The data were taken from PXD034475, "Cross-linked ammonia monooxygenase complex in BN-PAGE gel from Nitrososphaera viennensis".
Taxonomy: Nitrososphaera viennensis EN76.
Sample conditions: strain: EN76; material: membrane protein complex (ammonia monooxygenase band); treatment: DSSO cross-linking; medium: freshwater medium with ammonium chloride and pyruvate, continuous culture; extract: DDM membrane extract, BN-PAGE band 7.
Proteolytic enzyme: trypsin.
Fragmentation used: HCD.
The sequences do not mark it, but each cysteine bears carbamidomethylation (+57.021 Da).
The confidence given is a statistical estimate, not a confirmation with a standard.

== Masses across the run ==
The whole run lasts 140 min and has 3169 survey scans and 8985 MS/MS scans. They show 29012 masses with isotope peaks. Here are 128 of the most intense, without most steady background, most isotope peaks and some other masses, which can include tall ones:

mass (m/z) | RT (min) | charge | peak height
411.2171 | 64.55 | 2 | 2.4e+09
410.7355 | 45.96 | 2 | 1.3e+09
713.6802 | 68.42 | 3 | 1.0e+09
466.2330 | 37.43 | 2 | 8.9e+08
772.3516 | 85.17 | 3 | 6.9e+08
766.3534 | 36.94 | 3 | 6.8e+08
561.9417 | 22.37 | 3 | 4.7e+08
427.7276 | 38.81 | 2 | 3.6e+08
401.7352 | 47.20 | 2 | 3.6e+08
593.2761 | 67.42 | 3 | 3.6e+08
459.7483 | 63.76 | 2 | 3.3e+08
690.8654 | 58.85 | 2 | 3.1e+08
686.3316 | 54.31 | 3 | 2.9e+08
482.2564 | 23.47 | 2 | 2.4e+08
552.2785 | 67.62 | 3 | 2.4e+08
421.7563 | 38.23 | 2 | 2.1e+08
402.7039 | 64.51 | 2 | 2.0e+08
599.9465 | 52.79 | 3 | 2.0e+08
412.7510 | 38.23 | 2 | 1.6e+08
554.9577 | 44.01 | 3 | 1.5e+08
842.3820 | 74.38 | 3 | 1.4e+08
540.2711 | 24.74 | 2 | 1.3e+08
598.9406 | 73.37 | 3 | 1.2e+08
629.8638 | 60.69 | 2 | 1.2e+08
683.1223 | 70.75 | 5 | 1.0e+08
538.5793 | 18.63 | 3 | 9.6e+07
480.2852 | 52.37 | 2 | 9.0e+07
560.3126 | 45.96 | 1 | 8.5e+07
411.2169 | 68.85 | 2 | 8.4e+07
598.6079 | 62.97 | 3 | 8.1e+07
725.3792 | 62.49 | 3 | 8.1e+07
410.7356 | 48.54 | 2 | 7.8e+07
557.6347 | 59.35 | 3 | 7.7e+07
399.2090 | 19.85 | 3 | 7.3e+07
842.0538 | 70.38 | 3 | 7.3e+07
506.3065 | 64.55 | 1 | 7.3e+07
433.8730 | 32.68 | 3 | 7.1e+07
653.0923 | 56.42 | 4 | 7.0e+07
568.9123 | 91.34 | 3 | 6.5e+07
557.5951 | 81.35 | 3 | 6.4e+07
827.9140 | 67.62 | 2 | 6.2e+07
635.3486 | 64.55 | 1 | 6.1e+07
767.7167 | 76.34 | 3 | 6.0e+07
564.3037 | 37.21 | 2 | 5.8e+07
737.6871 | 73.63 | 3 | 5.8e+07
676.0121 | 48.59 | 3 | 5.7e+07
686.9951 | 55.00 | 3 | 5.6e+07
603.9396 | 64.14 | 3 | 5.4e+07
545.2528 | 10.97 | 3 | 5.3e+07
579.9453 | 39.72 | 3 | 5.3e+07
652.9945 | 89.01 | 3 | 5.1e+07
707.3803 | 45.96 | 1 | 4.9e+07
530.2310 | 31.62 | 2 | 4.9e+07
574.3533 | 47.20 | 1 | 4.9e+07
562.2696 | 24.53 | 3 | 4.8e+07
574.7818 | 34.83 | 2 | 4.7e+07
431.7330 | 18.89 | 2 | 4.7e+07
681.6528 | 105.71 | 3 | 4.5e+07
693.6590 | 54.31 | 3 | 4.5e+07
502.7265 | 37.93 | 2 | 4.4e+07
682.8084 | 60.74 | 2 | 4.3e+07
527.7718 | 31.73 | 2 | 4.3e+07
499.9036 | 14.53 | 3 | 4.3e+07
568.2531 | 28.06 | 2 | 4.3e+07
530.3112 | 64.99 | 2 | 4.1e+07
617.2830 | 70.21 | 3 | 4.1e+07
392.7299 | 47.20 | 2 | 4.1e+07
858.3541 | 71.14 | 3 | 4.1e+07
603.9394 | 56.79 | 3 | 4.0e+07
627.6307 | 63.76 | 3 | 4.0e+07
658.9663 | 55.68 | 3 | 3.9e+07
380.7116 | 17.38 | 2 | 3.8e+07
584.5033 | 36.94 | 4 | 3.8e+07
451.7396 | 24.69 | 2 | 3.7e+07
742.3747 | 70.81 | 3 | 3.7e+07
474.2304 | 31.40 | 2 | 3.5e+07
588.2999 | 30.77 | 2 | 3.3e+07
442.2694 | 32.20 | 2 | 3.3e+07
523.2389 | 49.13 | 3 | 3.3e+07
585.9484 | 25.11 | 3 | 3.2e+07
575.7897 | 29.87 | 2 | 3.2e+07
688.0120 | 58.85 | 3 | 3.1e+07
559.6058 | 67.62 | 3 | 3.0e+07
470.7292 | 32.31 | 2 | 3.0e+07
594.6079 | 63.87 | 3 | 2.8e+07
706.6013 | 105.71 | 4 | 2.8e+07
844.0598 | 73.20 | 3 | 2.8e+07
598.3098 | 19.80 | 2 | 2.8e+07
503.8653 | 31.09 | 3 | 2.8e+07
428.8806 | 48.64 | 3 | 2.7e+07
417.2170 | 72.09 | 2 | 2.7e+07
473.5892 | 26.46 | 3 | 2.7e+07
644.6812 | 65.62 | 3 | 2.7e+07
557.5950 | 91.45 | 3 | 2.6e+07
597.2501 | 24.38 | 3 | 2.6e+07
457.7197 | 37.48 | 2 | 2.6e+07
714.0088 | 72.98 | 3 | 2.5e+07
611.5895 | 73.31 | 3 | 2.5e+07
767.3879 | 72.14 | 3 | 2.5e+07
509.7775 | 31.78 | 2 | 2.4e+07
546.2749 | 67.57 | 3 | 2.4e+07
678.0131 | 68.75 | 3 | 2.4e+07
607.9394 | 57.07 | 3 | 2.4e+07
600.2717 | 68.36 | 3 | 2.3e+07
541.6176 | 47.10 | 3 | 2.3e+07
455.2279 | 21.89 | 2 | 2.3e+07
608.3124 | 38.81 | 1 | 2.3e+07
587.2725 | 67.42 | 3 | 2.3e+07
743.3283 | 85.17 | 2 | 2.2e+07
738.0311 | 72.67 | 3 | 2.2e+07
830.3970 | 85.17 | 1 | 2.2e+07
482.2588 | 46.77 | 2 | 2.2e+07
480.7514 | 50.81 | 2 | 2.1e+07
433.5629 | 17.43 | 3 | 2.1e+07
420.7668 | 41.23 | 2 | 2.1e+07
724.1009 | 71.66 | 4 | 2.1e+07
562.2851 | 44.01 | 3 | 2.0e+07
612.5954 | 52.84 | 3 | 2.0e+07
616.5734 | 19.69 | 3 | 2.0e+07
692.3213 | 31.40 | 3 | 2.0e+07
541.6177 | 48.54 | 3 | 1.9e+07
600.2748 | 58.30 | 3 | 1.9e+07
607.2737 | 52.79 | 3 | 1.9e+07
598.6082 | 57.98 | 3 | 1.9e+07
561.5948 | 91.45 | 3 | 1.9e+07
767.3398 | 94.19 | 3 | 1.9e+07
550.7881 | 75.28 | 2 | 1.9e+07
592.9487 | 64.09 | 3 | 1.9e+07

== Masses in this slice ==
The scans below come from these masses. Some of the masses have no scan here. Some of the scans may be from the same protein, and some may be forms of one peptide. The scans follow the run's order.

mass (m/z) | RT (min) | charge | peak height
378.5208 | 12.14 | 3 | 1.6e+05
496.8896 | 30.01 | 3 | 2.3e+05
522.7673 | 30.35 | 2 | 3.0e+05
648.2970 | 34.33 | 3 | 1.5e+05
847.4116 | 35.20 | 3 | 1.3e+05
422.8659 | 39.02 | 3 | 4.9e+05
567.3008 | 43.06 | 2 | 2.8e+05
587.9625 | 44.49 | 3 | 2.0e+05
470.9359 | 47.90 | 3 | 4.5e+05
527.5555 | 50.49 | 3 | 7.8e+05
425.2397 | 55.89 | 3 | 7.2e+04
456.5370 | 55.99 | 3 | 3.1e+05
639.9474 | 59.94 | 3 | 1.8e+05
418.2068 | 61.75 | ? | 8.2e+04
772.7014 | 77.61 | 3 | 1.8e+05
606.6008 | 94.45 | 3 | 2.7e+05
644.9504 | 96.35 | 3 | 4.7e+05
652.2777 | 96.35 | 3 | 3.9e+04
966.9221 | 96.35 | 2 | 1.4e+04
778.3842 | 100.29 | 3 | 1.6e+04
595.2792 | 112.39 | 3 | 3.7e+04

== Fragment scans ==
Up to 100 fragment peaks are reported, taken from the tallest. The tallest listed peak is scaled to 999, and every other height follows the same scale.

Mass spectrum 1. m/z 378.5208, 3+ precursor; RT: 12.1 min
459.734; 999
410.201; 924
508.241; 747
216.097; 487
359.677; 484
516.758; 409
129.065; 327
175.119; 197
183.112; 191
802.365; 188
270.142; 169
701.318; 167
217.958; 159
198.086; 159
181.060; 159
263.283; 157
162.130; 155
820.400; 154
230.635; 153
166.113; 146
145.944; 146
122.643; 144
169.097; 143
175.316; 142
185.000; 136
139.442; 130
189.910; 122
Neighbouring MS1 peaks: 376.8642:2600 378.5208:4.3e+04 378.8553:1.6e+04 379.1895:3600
Match: TNVTEEERR
Posterior probability: 0.99
From: Uncharacterized protein (NVIE_028930, A0A060HKX4)
Fragment matches:
- 459.734: y7^2
- 410.201: y6^2
- 508.241: y8-NH3^2
- 216.097: b2
- 359.677: y5^2
- 516.758: y8^2
- 175.119: y1
- 802.365: y6-NH3
- 701.318: y5-NH3
- 198.086: b2-H2O
- 230.635: y3^2
- 166.113: y2^2

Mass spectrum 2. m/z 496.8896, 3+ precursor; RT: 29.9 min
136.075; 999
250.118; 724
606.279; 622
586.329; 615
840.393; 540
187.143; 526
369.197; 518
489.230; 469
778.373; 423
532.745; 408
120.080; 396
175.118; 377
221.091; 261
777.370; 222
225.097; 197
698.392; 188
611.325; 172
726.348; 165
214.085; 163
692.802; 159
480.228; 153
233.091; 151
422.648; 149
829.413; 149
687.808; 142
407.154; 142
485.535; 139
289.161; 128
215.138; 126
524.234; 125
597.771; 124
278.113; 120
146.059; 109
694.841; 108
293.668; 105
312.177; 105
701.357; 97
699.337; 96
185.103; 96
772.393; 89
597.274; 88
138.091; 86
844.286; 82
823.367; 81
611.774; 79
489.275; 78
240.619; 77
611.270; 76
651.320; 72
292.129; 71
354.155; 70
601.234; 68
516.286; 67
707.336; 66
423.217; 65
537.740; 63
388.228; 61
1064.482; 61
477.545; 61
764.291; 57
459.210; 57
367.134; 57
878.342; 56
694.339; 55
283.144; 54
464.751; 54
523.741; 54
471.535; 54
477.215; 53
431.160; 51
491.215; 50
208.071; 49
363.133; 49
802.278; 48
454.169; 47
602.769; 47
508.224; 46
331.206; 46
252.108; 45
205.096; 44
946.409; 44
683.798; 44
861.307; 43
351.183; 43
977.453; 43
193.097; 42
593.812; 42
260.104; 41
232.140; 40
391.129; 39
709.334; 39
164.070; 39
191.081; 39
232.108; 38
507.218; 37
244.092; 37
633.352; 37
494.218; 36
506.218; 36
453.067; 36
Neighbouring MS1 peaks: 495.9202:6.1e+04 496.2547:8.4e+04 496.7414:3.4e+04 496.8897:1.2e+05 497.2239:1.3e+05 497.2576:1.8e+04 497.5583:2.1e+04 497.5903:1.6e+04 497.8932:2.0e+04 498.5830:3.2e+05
Match: NYFSHNDLEGHR
Posterior probability: 0.99
From: SCP domain-containing protein (NVIE_029850, A0A060HW61)
Fragment matches:
- 136.075: imm Y
- 250.118: a2
- 606.279: y10^2
- 840.393: y7
- 369.197: y3
- 489.230: y8^2
- 532.745: y9^2
- 120.080: imm F
- 175.118: y1
- 225.097: internal SH
- 611.325: y5
- 726.348: y6
- 480.228: y4-H2O
- 687.808: y11^2
- 524.234: y9-NH3^2
- 597.771: y10-NH3^2
- 278.113: b2
- 312.177: y2
- 185.103: y3^2
- 597.274: y10-H2O^2
- 823.367: y7-NH3
- 240.619: y4-H2O^2
- 1064.482: y9
- 367.134: internal HND
- 878.342: b7
- 523.741: y9-H2O^2
- 431.160: b7-NH3^2
- 491.215: p-NH3^3
- 454.169: internal SHND
- 252.108: internal HN
- 861.307: b7-NH3
- 977.453: y8
- 260.104: b2-H2O

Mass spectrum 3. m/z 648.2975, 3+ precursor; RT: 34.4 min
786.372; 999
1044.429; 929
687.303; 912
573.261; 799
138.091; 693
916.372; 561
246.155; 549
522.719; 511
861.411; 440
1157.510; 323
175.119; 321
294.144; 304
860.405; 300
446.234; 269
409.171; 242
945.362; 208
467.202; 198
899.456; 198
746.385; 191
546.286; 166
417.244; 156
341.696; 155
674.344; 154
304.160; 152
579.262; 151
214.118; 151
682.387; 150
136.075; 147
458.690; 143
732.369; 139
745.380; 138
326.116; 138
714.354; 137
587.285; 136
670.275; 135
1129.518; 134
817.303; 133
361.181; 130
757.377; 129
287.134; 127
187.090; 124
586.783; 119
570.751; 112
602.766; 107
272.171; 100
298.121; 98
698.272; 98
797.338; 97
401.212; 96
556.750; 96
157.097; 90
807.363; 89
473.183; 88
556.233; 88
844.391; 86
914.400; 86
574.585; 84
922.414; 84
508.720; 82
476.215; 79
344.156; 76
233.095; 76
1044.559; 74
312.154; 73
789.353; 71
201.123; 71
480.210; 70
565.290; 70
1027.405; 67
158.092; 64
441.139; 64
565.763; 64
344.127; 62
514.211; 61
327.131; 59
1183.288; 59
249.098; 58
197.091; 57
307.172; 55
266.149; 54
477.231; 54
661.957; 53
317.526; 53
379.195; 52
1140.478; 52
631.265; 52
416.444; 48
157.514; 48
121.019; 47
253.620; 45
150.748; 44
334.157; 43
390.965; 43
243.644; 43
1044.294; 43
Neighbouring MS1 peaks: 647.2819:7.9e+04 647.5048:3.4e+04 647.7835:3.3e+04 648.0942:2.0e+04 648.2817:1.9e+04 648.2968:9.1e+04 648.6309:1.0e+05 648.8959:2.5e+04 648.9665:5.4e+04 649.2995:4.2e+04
Match: VGGDRDNSDQIVNPDDAR
Posterior probability: 0.99
From: dolichyl-phosphooligosaccharide-protein glycotransferase (NVIE_025270, A0A060HUN4)
Fragment matches:
- 786.372: y7
- 1044.429: b10
- 687.303: y6
- 573.261: y5
- 916.372: b9
- 246.155: y2
- 522.719: b10^2
- 1157.510: b11
- 175.119: y1
- 899.456: y8
- 579.262: b11^2
- 214.118: b3
- 458.690: b9^2
- 670.275: y6-NH3
- 1129.518: a11
- 361.181: y3
- 287.134: y5^2
- 570.751: b11-NH3^2
- 157.097: b2
- 556.233: y5-NH3
- 922.414: y17^2
- 344.156: y6^2
- 1027.405: b10-NH3
- 158.092: y1-NH3
- 514.211: b10-NH3^2
- 327.131: internal NPD
- 1140.478: b11-NH3

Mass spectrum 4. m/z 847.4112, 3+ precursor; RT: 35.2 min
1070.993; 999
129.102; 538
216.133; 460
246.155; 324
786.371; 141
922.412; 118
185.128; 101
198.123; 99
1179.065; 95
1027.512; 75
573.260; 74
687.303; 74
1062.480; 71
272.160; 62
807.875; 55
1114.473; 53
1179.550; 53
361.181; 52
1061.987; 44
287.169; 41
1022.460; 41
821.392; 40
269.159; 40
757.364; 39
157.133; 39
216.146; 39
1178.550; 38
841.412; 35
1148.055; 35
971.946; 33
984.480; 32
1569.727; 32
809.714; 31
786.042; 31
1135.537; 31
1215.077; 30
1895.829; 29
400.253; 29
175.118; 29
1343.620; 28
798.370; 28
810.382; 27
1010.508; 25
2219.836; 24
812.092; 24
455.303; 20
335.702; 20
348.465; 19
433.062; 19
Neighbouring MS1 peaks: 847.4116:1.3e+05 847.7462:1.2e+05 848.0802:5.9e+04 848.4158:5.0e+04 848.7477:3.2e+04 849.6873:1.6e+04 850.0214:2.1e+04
Against scan 3, this peptide measures about 597.34 Da heavier. Recurring here: scan 3's y1, y2, y3, y5, y6, y7 and y17^2. Shifted by that mass, divided by the ion's charge: scan 3's b9^2 to 757.364 (b15^2 here), b10^2 to 821.392 (b16^2 here).
Match: IASKPTVGGDRDNSDQIVNPDDAR
Posterior probability: 0.99
From: dolichyl-phosphooligosaccharide-protein glycotransferase (NVIE_025270, A0A060HUN4)
Fragment matches:
- 1070.993: y20^2
- 216.133: internal SK
- 246.155: y2
- 786.371: y7
- 922.412: y17^2
- 185.128: b2
- 198.123: internal SK-H2O
- 1027.512: y9
- 573.260: y5
- 687.303: y6
- 1062.480: y20-NH3^2
- 272.160: b3
- 807.875: y14^2
- 361.181: y3
- 1061.987: y20-H2O^2
- 287.169: internal ASK
- 1022.460: y19^2
- 821.392: b16^2
- 269.159: internal ASK-H2O
- 757.364: b15^2
- 157.133: a2
- 1178.550: y22^2
- 841.412: p-H2O^3
- 1148.055: b22^2
- 971.946: y18^2
- 984.480: b19^2
- 809.714: y23^3
- 786.042: y22^3
- 400.253: b4
- 175.118: y1
- 1343.620: y12

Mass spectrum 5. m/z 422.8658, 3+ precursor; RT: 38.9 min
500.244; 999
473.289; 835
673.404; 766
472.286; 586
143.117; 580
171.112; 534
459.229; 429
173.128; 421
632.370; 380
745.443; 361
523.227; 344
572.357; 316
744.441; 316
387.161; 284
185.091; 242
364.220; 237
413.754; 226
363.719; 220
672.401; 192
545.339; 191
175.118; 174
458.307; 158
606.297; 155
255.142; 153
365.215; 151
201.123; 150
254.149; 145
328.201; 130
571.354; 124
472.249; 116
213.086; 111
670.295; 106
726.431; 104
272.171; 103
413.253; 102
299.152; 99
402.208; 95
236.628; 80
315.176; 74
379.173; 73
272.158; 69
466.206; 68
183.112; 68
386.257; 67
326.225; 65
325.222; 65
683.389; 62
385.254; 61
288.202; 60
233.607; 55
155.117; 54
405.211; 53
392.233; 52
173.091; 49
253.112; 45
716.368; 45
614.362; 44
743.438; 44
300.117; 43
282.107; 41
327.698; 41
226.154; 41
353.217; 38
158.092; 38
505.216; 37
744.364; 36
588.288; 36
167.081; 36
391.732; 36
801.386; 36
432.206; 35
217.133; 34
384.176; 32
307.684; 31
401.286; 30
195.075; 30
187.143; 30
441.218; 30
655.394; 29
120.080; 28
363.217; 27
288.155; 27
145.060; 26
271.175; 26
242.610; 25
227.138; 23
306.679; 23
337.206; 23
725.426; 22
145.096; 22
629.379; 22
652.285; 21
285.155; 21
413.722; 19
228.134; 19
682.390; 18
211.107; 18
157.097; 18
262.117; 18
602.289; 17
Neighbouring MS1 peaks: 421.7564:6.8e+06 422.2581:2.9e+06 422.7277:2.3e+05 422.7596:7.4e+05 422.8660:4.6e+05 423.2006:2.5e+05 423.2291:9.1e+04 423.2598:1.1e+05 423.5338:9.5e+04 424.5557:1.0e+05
Match: DRDLPFGSGM(+15.99)R
Posterior probability: 0.99
From: tRNA (guanine(46)-N(7))-methyltransferase (NVIE_015460, A0A060HKM2)
Fragment matches:
- 500.244: b4
- 459.229: y5-CH4SO
- 523.227: y5
- 387.161: b3
- 175.118: y1
- 606.297: y6-CH4SO
- 472.249: a4
- 670.295: y6
- 299.152: b5^2
- 402.208: y4-CH4SO
- 315.176: y3-CH4SO
- 379.173: y3
- 466.206: y4
- 233.607: y4^2
- 253.112: y5-H2O^2
- 716.368: a6
- 158.092: y1-NH3
- 505.216: y5-H2O
- 744.364: b6
- 801.386: b7
- 432.206: y8-NH3^2
- 384.176: y7^2
- 120.080: imm F
- 652.285: y6-H2O
- 262.117: y5^2

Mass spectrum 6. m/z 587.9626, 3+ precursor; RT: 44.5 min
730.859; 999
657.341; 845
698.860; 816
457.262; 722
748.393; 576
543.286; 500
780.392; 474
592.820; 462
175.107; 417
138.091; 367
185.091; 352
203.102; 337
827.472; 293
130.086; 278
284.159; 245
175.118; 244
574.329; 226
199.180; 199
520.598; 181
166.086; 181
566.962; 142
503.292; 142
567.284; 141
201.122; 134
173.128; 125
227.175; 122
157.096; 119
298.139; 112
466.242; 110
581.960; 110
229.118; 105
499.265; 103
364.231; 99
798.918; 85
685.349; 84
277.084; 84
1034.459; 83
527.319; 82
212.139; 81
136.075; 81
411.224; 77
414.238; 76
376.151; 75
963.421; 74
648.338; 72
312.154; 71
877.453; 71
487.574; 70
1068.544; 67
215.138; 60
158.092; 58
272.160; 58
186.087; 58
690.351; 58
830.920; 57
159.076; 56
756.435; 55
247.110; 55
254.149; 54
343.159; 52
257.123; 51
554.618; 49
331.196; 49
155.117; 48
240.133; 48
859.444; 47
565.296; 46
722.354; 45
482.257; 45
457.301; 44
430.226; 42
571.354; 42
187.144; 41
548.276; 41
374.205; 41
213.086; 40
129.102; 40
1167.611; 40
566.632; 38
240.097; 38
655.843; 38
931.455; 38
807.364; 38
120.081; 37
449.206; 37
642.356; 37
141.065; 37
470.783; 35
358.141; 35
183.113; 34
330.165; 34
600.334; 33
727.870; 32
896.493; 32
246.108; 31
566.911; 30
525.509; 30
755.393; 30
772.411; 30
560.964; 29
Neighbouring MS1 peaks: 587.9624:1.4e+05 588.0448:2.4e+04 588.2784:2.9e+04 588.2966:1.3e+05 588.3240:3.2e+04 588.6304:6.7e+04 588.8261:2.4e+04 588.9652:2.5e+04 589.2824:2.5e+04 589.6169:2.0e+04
Match: TTVM(+15.99)EVGDGERLPSVR
Posterior probability: 0.99
From: Putative small-conductance mechanosensitive ion channel (NVIE_022350, A0A060HSQ9)
Fragment matches:
- 730.859: y13^2
- 657.341: y12^2
- 698.860: y13-CH4SO^2
- 457.262: y8^2
- 748.393: y14-CH4SO^2
- 543.286: y10^2
- 780.392: y14^2
- 592.820: y11^2
- 175.107: a2
- 185.091: b2-H2O
- 203.102: b2
- 284.159: b3-H2O
- 175.118: y1
- 520.598: y14^3
- 201.122: internal TV
- 173.128: internal TV-CO
- 157.096: internal VG
- 581.960: p-H2O^3
- 229.118: internal EV
- 364.231: y6^2
- 798.918: y15-CH4SO^2
- 277.084: internal M(+15.99)E
- 376.151: internal VM(+15.99)E
- 648.338: y12-H2O^2
- 487.574: y13^3
- 1068.544: y10-NH3
- 158.092: y1-NH3
- 830.920: y15^2
- 247.110: internal VM(+15.99)
- 571.354: y5
- 129.102: internal VG-CO
- 1167.611: y11-NH3
- 566.632: p-CH4SO^3
- 449.206: b4
- 358.141: internal VM(+15.99)E-H2O
- 183.113: internal TV-H2O
- 896.493: y8-NH3

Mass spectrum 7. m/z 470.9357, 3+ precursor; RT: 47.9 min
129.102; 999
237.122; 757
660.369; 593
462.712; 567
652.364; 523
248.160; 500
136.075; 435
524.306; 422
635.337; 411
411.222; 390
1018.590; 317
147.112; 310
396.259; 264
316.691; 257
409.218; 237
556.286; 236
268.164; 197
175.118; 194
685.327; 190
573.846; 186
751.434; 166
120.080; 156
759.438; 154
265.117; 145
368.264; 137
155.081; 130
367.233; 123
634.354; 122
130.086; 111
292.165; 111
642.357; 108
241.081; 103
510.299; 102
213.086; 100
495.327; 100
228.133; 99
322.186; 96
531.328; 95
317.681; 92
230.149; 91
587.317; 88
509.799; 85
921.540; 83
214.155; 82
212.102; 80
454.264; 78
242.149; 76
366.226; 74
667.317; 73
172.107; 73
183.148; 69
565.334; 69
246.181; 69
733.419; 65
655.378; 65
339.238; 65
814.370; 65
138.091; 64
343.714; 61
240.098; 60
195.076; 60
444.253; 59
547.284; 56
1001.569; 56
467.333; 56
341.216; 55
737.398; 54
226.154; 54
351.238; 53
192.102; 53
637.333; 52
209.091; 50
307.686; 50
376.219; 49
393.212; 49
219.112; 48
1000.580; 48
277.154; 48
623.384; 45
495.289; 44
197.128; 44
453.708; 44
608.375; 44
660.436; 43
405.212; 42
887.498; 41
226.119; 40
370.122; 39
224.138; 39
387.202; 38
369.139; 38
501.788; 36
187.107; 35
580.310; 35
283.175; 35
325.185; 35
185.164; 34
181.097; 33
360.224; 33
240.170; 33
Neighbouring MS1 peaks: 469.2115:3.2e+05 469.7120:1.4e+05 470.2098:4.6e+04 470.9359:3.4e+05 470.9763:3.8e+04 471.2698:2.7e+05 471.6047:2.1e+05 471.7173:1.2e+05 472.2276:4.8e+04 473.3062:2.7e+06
Match: TYKPGLVQLYTK
Posterior probability: 0.99
From: dolichyl-phosphooligosaccharide-protein glycotransferase (NVIE_025270, A0A060HUN4)
Fragment matches:
- 129.102: y1-H2O
- 237.122: a2
- 660.369: b6
- 652.364: y5
- 248.160: y2
- 136.075: imm Y
- 524.306: y4
- 635.337: y5-NH3
- 411.222: y3
- 1018.590: y9
- 147.112: y1
- 396.259: internal KPGL
- 268.164: internal PGL
- 573.846: y10^2
- 751.434: y6
- 759.438: b7
- 265.117: b2
- 155.081: internal PG
- 367.233: internal PGLV
- 634.354: y5-H2O
- 130.086: y1-NH3
- 292.165: internal YK
- 642.357: b6-H2O
- 510.299: y9^2 13C
- 228.133: internal VQ
- 317.681: y5-H2O^2
- 230.149: y2-H2O
- 509.799: y9^2
- 921.540: y8
- 214.155: internal QL-CO
- 242.149: internal QL
- 565.334: y10-NH3^2
- 733.419: y6-H2O
- 655.378: y11^2
- 444.253: b8^2
- 547.284: b5
- 1001.569: y9-NH3
- 341.216: internal LVQ
- 226.154: internal KP
- 376.219: y6^2
- 393.212: b3
- 1000.580: b9
- 277.154: internal LY
- 495.289: internal PGLVQ
- 608.375: internal PGLVQL
- 405.212: internal QLY
- 887.498: b8
- 283.175: internal KPG

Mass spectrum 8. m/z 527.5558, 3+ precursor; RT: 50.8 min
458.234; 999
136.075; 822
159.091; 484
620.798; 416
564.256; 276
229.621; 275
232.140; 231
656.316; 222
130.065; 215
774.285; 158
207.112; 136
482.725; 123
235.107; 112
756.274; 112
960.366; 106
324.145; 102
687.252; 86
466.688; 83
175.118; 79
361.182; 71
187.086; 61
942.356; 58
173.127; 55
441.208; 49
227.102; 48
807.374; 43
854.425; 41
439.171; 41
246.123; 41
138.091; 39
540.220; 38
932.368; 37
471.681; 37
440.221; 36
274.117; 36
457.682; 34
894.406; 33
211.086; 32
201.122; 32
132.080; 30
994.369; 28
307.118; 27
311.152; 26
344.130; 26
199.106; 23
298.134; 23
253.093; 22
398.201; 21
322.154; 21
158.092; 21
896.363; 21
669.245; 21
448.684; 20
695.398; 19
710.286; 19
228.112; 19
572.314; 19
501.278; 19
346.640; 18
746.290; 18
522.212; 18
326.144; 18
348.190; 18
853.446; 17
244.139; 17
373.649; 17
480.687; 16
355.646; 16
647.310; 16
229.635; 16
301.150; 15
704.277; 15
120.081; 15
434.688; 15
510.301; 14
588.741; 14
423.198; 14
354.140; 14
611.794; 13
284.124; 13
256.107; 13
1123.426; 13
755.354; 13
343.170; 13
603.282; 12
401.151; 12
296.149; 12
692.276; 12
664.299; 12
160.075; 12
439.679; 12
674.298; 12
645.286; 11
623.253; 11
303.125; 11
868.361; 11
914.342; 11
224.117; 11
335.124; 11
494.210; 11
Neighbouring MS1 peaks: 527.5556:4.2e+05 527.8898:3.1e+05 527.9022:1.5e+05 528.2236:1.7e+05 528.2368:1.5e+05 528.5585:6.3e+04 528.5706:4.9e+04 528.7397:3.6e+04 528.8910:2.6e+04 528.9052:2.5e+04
Match: WHDTM(+15.99)SWYPEGR
Posterior probability: 0.99
From: dolichyl-phosphooligosaccharide-protein glycotransferase (NVIE_025270, A0A060HUN4)
Fragment matches:
- 458.234: y4
- 136.075: imm Y
- 159.091: imm W
- 229.621: y4^2
- 232.140: y2
- 774.285: b6
- 756.274: b6-H2O
- 960.366: b7
- 324.145: b2
- 687.252: b5
- 175.118: y1
- 361.182: y3
- 942.356: b7-H2O
- 441.208: y4-NH3
- 227.102: internal PE
- 807.374: y6
- 439.171: b3
- 246.123: internal SW-CO
- 540.220: b4
- 932.368: a7
- 471.681: b7-H2O^2
- 440.221: y4-H2O
- 274.117: internal SW
- 894.406: y7
- 211.086: b3-H2O^2
- 311.152: y5^2
- 344.130: b5^2
- 199.106: internal PE-CO
- 253.093: internal HD
- 158.092: y1-NH3
- 896.363: b7-CH4SO
- 669.245: b5-H2O
- 710.286: b6-CH4SO
- 746.290: a6
- 522.212: b4-H2O
- 480.687: b7^2
- 354.140: internal HDT
- 284.124: internal PEG
- 256.107: internal SW-H2O
- 1123.426: b8
- 343.170: y3-H2O
- 603.282: y5-H2O
- 296.149: a2
- 623.253: b5-CH4SO
- 335.124: b5-H2O^2

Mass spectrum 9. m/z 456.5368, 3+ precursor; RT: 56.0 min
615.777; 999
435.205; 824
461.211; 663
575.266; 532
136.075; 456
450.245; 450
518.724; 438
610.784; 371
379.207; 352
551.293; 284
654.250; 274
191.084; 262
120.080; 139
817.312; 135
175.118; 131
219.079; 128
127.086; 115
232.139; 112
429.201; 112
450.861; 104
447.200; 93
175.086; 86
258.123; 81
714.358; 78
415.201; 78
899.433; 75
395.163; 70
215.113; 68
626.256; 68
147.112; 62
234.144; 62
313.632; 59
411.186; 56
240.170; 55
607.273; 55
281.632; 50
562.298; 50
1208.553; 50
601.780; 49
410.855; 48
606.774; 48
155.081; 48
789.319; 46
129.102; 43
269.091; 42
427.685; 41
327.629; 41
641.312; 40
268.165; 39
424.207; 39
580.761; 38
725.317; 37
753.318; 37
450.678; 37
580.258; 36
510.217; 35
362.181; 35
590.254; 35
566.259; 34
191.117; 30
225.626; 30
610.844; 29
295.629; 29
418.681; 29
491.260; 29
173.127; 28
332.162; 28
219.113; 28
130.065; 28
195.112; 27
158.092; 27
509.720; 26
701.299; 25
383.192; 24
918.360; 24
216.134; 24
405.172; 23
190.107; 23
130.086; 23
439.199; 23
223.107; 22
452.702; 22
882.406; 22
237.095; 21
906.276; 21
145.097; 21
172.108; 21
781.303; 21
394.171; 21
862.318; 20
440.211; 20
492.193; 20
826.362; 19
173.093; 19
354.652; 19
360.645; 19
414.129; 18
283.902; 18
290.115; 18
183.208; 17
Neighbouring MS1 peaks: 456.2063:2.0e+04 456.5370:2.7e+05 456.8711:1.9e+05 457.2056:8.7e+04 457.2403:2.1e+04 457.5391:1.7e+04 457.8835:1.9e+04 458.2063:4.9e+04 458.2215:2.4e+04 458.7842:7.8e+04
Match: M(+15.99)ALDGQYTAFGR + a sodium ion in place of a proton (+21.982 Da) (site open)
Posterior probability: 0.90
From: dolichyl-phosphooligosaccharide-protein glycotransferase (NVIE_025270, A0A060HUN4)
Fragment matches:
- 435.205: p-CH4SO^3
- 575.266: y10^2
- 136.075: imm Y
- 450.245: y4
- 518.724: y9^2
- 610.784: y11^2
- 379.207: y3
- 551.293: y5
- 654.250: b6
- 191.084: a2
- 120.080: imm F
- 817.312: b7
- 175.118: y1
- 219.079: b2
- 232.139: y2
- 450.861: p-NH3^3
- 714.358: y6
- 899.433: y8
- 215.113: y2-NH3
- 626.256: a6
- 601.780: y11-H2O^2
- 155.081: b2-CH4SO
- 789.319: a7
- 268.165: b3-CH4SO
- 753.318: b7-CH4SO
- 362.181: y3-NH3
- 590.254: b6-CH4SO
- 566.259: y10-H2O^2
- 191.117: internal AF-CO
- 225.626: y4^2
- 332.162: b3
- 219.113: internal AF
- 158.092: y1-NH3
- 509.720: y9-H2O^2
- 918.360: b8
- 405.172: b4-CH4SO
- 190.107: y3^2
- 882.406: y8-NH3
- 145.097: internal TA-CO
- 173.093: internal TA

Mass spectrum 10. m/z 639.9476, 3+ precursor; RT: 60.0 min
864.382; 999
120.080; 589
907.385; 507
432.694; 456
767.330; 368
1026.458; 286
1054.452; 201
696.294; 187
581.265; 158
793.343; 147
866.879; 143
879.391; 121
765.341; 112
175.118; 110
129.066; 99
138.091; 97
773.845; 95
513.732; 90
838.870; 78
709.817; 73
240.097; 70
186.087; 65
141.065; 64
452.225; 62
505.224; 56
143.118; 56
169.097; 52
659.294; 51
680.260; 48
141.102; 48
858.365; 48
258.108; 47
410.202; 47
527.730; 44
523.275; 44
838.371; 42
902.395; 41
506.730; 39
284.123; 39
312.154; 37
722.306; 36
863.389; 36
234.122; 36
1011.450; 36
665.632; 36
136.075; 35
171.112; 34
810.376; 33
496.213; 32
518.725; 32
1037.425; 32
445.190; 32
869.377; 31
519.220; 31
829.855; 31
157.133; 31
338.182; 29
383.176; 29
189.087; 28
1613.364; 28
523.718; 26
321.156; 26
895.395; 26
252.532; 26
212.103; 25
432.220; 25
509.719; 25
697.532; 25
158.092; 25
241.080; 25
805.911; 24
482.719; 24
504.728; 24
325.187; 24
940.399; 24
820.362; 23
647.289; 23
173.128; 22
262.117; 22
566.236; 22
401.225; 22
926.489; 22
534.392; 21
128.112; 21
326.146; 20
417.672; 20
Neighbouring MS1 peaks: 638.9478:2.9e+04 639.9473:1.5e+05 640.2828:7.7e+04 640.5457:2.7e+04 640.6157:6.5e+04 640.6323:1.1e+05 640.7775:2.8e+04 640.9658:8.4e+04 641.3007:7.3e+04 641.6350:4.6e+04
Match: no reliable match

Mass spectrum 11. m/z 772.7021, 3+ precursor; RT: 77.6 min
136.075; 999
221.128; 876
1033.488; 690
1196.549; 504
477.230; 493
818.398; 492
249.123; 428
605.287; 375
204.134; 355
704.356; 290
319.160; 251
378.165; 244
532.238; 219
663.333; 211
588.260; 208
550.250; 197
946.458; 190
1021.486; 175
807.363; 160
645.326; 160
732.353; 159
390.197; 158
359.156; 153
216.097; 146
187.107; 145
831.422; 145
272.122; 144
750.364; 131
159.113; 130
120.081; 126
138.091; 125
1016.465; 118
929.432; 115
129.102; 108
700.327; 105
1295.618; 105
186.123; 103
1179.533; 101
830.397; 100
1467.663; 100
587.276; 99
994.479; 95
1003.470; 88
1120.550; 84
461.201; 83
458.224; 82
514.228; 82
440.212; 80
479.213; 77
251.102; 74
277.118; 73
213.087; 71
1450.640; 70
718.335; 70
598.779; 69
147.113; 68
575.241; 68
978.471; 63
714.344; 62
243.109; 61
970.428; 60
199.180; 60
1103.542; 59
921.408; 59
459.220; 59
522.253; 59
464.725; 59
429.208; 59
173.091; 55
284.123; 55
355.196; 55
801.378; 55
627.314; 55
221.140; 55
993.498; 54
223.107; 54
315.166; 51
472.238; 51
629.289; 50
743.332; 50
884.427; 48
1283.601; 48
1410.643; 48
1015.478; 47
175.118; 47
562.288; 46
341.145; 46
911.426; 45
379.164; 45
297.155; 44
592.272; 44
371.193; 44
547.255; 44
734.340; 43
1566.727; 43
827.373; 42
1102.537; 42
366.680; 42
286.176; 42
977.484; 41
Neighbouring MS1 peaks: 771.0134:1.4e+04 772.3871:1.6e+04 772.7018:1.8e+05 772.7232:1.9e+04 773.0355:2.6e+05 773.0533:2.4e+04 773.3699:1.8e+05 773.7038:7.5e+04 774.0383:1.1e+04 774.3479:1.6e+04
Match: TFETALSVGDVYSQNVQSADGK
Posterior probability: 0.99
From: Peptidase (NVIE_000010, A0A060HLW8)
Fragment matches:
- 136.075: imm Y
- 221.128: a2
- 1033.488: y10
- 1196.549: y11
- 477.230: y5
- 818.398: y8
- 249.123: b2
- 605.287: y6
- 204.134: y2
- 704.356: y7
- 319.160: y3
- 378.165: b3
- 532.238: b5-H2O
- 663.333: b6
- 588.260: y6-NH3
- 550.250: b5
- 946.458: y9
- 1021.486: b10
- 645.326: b6-H2O
- 732.353: b7-H2O
- 390.197: y4
- 359.156: internal SVGD
- 216.097: internal SQ
- 187.107: y2-NH3
- 831.422: b8-H2O
- 272.122: internal VGD
- 750.364: b7
- 120.081: imm F
- 1016.465: y10-NH3
- 929.432: y9-NH3
- 129.102: y1-H2O
- 1295.618: y12
- 186.123: y2-H2O
- 1179.533: y11-NH3
- 1467.663: y14
- 587.276: y6-H2O
- 1003.470: b10-H2O
- 1120.550: b11
- 461.201: b4-H2O
- 479.213: b4
- 251.102: internal YS
- 277.118: internal FE
- 1450.640: y14-NH3
- 598.779: y11^2
- 147.113: y1
- 243.109: internal QN
- 459.220: y5-H2O
- 522.253: a5
- 464.725: y9-H2O^2
- 429.208: internal SQNV
- 173.091: internal TA
- 801.378: y8-NH3
- 223.107: internal YS-CO
- 315.166: internal VQS
- 1283.601: b12
- 1410.643: y13
- 1015.478: y10-H2O
- 297.155: internal VQS-H2O
- 371.193: internal VGDV
- 734.340: y14^2
- 1566.727: y15
- 1102.537: b11-H2O
- 286.176: internal TAL

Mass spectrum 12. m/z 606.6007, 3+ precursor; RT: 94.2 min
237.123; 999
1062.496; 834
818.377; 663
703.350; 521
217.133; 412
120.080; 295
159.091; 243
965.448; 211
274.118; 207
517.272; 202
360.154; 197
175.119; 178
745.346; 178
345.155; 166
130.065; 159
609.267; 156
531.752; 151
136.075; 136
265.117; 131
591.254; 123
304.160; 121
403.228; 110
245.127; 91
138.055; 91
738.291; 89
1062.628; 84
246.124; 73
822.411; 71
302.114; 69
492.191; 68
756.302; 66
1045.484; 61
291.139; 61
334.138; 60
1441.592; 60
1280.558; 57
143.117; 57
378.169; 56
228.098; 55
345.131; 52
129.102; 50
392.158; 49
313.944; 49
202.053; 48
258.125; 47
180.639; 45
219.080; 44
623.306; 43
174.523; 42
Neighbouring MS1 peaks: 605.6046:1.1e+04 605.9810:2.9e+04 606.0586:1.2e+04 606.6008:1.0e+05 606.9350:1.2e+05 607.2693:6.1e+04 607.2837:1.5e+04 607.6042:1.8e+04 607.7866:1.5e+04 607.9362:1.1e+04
Match: TYSWAM(+15.99)PFDWNVER
Posterior probability: 0.99
From: Peptidase (NVIE_000010, A0A060HLW8)
Fragment matches:
- 237.123: a2
- 1062.496: y8
- 818.377: y6
- 703.350: y5
- 217.133: internal PF-CO
- 120.080: imm F
- 159.091: imm W
- 965.448: y7
- 274.118: internal SW
- 517.272: y4
- 360.154: internal PFD
- 175.119: y1
- 345.155: internal SWA
- 609.267: b5
- 531.752: y8^2
- 136.075: imm Y
- 265.117: b2
- 591.254: b5-H2O
- 304.160: y2
- 403.228: y3
- 245.127: internal PF
- 738.291: b6-H2O
- 246.124: internal SW-CO
- 302.114: internal DW
- 492.191: internal SWAM(+15.99)
- 756.302: b6
- 334.138: b3-H2O
- 1280.558: y10
- 258.125: internal WA
- 219.080: internal AM(+15.99)

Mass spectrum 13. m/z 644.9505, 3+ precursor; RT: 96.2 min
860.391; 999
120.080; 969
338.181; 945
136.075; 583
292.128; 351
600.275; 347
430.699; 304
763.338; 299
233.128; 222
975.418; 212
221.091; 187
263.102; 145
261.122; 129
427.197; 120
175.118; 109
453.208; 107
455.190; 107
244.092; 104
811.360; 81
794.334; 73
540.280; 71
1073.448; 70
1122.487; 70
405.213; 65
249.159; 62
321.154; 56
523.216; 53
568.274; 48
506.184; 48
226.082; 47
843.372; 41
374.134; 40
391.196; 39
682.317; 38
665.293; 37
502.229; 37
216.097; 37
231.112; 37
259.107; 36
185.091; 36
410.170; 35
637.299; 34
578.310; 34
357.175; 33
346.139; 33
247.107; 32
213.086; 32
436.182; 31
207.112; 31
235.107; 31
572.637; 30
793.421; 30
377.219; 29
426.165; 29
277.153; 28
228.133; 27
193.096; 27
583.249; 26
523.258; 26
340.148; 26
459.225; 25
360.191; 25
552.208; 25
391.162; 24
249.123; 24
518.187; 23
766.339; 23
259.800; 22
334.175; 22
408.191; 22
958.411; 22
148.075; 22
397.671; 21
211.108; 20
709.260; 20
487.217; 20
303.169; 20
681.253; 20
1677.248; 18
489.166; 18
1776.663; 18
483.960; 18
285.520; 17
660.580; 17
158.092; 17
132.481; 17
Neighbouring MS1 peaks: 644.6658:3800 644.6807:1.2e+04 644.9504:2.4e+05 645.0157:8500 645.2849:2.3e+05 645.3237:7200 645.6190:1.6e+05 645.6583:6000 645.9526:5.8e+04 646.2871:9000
Match: YGAYLNEFDPYFDYR
Posterior probability: 0.99
From: dolichyl-phosphooligosaccharide-protein glycotransferase (NVIE_025270, A0A060HUN4)
Fragment matches:
- 860.391: y6
- 120.080: imm F
- 338.181: y2
- 136.075: imm Y
- 292.128: b3
- 600.275: y4
- 430.699: y6^2
- 763.338: y5
- 233.128: internal PY-CO
- 975.418: y7
- 221.091: b2
- 263.102: internal FD
- 261.122: internal PY
- 427.197: a4
- 175.118: y1
- 453.208: y3
- 455.190: b4
- 244.092: internal NE
- 811.360: b7
- 794.334: b7-NH3
- 540.280: a5
- 1073.448: b9
- 1122.487: y8
- 405.213: internal GAYL
- 249.159: internal YL-CO
- 321.154: y2-NH3
- 523.216: internal FDPY
- 568.274: b5
- 506.184: internal NEFD
- 226.082: internal NE-H2O
- 843.372: y6-NH3
- 391.196: internal YLN
- 682.317: b6
- 665.293: b6-NH3
- 216.097: internal NE-CO
- 185.091: internal DP-CO
- 357.175: internal LNE
- 213.086: internal DP
- 436.182: y3-NH3
- 207.112: internal AY-CO
- 235.107: internal AY
- 426.165: internal YFD
- 277.153: internal YL
- 228.133: internal LN
- 193.096: a2
- 583.249: y4-NH3
- 391.162: internal NEF
- 408.191: internal PYF
- 158.092: y1-NH3

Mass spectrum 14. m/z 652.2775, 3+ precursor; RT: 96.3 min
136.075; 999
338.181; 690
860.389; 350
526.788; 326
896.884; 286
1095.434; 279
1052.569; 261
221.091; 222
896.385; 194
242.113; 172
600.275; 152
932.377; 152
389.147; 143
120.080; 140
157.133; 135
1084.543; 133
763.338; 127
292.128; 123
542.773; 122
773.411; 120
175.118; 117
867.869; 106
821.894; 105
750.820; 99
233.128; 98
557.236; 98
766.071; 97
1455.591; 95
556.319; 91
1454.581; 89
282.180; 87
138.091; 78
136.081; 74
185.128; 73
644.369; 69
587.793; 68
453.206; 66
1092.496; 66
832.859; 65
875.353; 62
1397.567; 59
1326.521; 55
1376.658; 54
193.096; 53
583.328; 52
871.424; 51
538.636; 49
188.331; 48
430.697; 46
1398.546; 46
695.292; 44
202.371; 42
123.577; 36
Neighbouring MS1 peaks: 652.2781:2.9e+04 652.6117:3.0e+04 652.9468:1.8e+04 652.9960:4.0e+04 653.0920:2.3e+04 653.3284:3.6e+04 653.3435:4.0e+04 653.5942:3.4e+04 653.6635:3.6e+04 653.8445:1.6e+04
Compared with scan 13, the neutral mass is about 21.98 Da heavier. Shared peaks include scan 13's b3, y1, y2, y3, y4, y5, y6 and y6^2. Shifted by that mass: scan 13's b9 to 1095.434.
Match: YGAYLNEFDPYFDYR plus a sodium ion in place of a proton (+21.982 Da), site not determined
Posterior probability: 0.90
From: dolichyl-phosphooligosaccharide-protein glycotransferase (NVIE_025270, A0A060HUN4)
Fragment matches:
- 136.075: imm Y
- 338.181: y2
- 860.389: y6
- 896.884: y14^2 13C
- 1095.434: b9
- 221.091: b2
- 896.385: y14^2
- 600.275: y4
- 120.080: imm F
- 763.338: y5
- 292.128: b3
- 175.118: y1
- 867.869: y13^2
- 750.820: y11^2
- 453.206: y3
- 193.096: a2
- 430.697: y6^2

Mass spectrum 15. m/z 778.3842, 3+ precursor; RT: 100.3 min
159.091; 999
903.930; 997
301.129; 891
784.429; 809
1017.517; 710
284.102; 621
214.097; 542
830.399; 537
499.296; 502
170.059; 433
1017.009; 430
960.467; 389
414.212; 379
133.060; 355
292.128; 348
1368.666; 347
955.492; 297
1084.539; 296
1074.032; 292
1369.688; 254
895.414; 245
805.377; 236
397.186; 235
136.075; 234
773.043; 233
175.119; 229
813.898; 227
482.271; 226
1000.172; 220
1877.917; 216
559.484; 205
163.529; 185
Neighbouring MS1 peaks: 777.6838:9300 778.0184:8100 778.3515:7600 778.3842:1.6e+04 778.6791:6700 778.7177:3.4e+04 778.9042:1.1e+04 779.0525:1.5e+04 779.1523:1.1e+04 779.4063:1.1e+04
Match: WNLIYQFFHEGNPSTPLNR
Posterior probability: 0.99
From: tRNA (guanine(46)-N(7))-methyltransferase (NVIE_015460, A0A060HKM2)
Fragment matches:
- 159.091: imm W
- 903.930: y15^2
- 301.129: b2
- 784.429: y7
- 1017.517: y17^2 13C
- 284.102: b2-NH3
- 499.296: y4
- 1017.009: y17^2
- 960.467: y16^2
- 414.212: b3
- 292.128: internal YQ
- 1368.666: y12
- 955.492: y9
- 1084.539: y10
- 1074.032: y18^2
- 895.414: y15-NH3^2
- 397.186: b3-NH3
- 136.075: imm Y
- 175.119: y1
- 482.271: y4-NH3

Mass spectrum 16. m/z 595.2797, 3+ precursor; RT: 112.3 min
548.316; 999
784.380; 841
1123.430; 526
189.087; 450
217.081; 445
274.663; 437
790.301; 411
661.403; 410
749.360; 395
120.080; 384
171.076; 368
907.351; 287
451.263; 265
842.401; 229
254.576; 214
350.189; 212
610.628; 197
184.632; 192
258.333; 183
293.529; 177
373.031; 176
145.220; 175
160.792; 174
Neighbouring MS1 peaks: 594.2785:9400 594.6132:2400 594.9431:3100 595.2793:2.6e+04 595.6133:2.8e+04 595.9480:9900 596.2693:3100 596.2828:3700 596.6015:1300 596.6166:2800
Match: TDAFFADFADLPLYR with a sodium ion in place of a proton (+21.982 Da) (unlocalised)
Posterior probability: 0.40
From: tRNA (guanine(46)-N(7))-methyltransferase (NVIE_015460, A0A060HKM2), if the peptide is right
Fragment matches:
- 548.316: y4
- 784.380: y13^2
- 1123.430: b10
- 189.087: a2
- 217.081: b2
- 274.663: y4^2
- 790.301: b7
- 661.403: y5
- 120.080: imm F
- 451.263: y3

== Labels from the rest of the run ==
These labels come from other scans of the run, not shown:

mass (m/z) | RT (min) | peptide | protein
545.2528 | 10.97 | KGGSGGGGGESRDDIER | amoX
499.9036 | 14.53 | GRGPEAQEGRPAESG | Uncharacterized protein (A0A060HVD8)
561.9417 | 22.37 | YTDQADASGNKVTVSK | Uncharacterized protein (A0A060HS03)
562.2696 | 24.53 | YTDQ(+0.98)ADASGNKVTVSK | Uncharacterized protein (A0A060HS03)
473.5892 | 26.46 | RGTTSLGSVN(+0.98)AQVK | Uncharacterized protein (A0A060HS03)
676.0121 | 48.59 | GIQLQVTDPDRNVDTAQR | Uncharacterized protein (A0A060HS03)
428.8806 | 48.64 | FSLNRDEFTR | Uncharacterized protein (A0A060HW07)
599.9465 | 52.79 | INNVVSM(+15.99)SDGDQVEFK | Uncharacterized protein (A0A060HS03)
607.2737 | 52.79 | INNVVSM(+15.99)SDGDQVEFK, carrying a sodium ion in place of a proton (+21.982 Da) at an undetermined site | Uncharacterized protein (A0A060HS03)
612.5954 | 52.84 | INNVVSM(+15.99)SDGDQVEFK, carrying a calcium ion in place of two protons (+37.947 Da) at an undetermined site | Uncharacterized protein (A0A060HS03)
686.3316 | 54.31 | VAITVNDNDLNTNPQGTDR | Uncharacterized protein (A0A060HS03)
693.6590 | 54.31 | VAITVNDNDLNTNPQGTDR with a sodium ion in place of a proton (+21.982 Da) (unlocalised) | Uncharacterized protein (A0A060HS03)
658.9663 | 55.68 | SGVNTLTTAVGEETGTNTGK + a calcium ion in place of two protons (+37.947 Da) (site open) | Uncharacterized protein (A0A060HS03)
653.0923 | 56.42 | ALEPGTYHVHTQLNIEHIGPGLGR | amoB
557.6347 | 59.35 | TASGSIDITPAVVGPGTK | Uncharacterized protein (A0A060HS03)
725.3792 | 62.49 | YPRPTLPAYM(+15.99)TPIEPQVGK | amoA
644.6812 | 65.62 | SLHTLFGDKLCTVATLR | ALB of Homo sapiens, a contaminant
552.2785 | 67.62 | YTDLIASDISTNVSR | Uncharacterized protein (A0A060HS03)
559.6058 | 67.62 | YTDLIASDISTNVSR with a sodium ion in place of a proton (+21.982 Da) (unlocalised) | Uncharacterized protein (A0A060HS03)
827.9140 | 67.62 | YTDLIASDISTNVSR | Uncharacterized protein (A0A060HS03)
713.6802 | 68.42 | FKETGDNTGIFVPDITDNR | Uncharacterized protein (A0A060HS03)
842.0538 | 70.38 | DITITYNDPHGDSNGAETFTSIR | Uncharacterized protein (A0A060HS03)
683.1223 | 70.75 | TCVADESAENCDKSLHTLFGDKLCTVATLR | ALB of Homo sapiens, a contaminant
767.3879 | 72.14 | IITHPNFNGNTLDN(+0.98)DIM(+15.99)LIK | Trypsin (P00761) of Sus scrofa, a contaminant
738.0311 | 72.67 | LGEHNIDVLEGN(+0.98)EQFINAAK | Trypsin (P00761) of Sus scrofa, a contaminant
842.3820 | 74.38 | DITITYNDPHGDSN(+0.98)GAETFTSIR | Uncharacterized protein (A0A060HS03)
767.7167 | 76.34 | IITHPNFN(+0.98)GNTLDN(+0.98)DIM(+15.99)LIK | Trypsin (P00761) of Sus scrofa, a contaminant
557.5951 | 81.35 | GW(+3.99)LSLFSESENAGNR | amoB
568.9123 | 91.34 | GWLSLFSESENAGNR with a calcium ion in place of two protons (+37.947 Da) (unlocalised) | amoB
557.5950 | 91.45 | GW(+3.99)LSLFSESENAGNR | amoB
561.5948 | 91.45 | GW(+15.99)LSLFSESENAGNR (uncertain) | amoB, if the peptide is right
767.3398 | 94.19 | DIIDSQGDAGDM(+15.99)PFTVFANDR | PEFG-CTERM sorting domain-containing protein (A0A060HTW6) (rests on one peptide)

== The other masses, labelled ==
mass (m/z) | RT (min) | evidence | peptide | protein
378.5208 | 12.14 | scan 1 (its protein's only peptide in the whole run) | TNVTEEERR | Uncharacterized protein (A0A060HKX4) (rests on one peptide)
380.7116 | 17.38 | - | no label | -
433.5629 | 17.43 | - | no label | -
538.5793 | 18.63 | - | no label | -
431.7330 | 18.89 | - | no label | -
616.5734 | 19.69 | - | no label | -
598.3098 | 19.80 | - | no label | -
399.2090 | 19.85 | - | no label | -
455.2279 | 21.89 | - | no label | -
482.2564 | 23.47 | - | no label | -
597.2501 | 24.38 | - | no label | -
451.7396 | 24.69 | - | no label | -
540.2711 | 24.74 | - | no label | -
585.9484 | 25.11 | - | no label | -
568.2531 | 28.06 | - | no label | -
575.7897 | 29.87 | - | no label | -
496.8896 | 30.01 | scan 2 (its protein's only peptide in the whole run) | NYFSHNDLEGHR | SCP domain-containing protein (A0A060HW61) (rests on one peptide)
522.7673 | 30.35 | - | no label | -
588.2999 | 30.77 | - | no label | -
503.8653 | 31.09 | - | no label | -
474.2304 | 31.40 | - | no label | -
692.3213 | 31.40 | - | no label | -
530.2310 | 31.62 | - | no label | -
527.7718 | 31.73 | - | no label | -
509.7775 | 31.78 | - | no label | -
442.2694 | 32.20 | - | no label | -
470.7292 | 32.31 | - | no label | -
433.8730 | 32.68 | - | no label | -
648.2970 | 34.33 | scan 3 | VGGDRDNSDQIVNPDDAR | dolichyl-phosphooligosaccharide-protein glycotransferase (A0A060HUN4)
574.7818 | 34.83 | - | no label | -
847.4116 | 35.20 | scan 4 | IASKPTVGGDRDNSDQIVNPDDAR | dolichyl-phosphooligosaccharide-protein glycotransferase (A0A060HUN4)
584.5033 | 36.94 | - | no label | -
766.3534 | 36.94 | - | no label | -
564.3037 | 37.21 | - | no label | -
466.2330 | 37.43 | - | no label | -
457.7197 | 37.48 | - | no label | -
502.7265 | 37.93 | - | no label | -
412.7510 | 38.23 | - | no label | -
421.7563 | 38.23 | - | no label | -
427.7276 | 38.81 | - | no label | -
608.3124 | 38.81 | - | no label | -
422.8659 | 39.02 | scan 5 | DRDLPFGSGM(+15.99)R | tRNA (guanine(46)-N(7))-methyltransferase (A0A060HKM2)
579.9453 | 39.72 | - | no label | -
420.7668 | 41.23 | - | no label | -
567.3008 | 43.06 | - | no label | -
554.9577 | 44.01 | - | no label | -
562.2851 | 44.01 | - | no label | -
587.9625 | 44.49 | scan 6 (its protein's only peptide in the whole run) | TTVM(+15.99)EVGDGERLPSVR | Putative small-conductance mechanosensitive ion channel (A0A060HSQ9) (rests on one peptide)
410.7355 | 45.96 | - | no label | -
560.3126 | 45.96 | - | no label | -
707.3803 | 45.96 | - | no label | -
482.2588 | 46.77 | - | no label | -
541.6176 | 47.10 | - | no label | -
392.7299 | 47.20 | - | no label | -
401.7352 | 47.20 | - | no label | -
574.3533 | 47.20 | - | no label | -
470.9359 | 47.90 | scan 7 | TYKPGLVQLYTK | dolichyl-phosphooligosaccharide-protein glycotransferase (A0A060HUN4)
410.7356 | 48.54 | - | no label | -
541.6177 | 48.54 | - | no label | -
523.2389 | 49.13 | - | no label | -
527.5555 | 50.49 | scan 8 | WHDTM(+15.99)SWYPEGR | dolichyl-phosphooligosaccharide-protein glycotransferase (A0A060HUN4)
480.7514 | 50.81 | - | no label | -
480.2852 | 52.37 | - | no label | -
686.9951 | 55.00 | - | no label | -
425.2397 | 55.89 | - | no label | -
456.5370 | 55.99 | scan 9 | M(+15.99)ALDGQYTAFGR with a sodium ion in place of a proton (+21.982 Da); the site is not settled | dolichyl-phosphooligosaccharide-protein glycotransferase (A0A060HUN4)
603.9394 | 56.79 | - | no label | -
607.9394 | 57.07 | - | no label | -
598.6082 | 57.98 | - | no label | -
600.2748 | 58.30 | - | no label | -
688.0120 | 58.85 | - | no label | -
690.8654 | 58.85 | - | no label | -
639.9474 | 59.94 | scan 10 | no label | -
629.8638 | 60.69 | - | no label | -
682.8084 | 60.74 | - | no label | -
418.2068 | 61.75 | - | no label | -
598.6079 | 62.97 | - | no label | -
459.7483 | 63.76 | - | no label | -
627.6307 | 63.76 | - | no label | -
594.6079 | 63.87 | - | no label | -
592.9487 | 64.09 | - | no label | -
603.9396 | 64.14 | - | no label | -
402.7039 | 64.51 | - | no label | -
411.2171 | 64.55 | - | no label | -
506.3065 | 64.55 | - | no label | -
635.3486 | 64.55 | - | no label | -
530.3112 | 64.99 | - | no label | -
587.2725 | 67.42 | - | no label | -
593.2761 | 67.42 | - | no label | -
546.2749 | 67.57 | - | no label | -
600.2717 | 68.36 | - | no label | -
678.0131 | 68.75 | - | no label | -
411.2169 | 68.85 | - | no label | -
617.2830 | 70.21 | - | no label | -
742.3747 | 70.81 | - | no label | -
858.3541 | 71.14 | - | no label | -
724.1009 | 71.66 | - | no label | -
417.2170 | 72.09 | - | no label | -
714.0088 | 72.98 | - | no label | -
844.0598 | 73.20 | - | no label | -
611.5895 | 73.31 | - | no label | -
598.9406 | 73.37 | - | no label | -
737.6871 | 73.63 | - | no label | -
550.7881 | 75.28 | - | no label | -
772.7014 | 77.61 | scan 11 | TFETALSVGDVYSQNVQSADGK | Peptidase (A0A060HLW8)
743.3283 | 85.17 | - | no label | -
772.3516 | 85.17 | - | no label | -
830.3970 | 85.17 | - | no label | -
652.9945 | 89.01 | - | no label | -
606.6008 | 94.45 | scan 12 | TYSWAM(+15.99)PFDWNVER | Peptidase (A0A060HLW8)
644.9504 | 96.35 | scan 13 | YGAYLNEFDPYFDYR | dolichyl-phosphooligosaccharide-protein glycotransferase (A0A060HUN4)
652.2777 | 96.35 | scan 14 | YGAYLNEFDPYFDYR + a sodium ion in place of a proton (+21.982 Da) (site open) | dolichyl-phosphooligosaccharide-protein glycotransferase (A0A060HUN4)
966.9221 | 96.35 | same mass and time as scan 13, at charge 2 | YGAYLNEFDPYFDYR | dolichyl-phosphooligosaccharide-protein glycotransferase (A0A060HUN4)
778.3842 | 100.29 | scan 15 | WNLIYQFFHEGNPSTPLNR | tRNA (guanine(46)-N(7))-methyltransferase (A0A060HKM2)
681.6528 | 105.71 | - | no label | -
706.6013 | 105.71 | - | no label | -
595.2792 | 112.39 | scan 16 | TDAFFADFADLPLYR, carrying a sodium ion in place of a proton (+21.982 Da) at an undetermined site (only a guess) | tRNA (guanine(46)-N(7))-methyltransferase (A0A060HKM2), if the peptide is right

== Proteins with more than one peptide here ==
- Scans 3, 4, 7, 8, 9, 13 and 14: 6 peptides of dolichyl-phosphooligosaccharide-protein glycotransferase (NVIE_025270, A0A060HUN4). These scans cover residues 44-58, 74-85, 671-682, 867-878 and 889-912 of its 921 residues.
- Scans 5 and 15: 2 peptides of tRNA (guanine(46)-N(7))-methyltransferase (NVIE_015460, A0A060HKM2). These scans cover residues 160-170 and 576-594 of its 778 residues. Scan 16 may belong here too.
- Scans 11 and 12: 2 peptides of Peptidase (NVIE_000010, A0A060HLW8). These scans cover residues 182-203 and 227-240 of its 479 residues.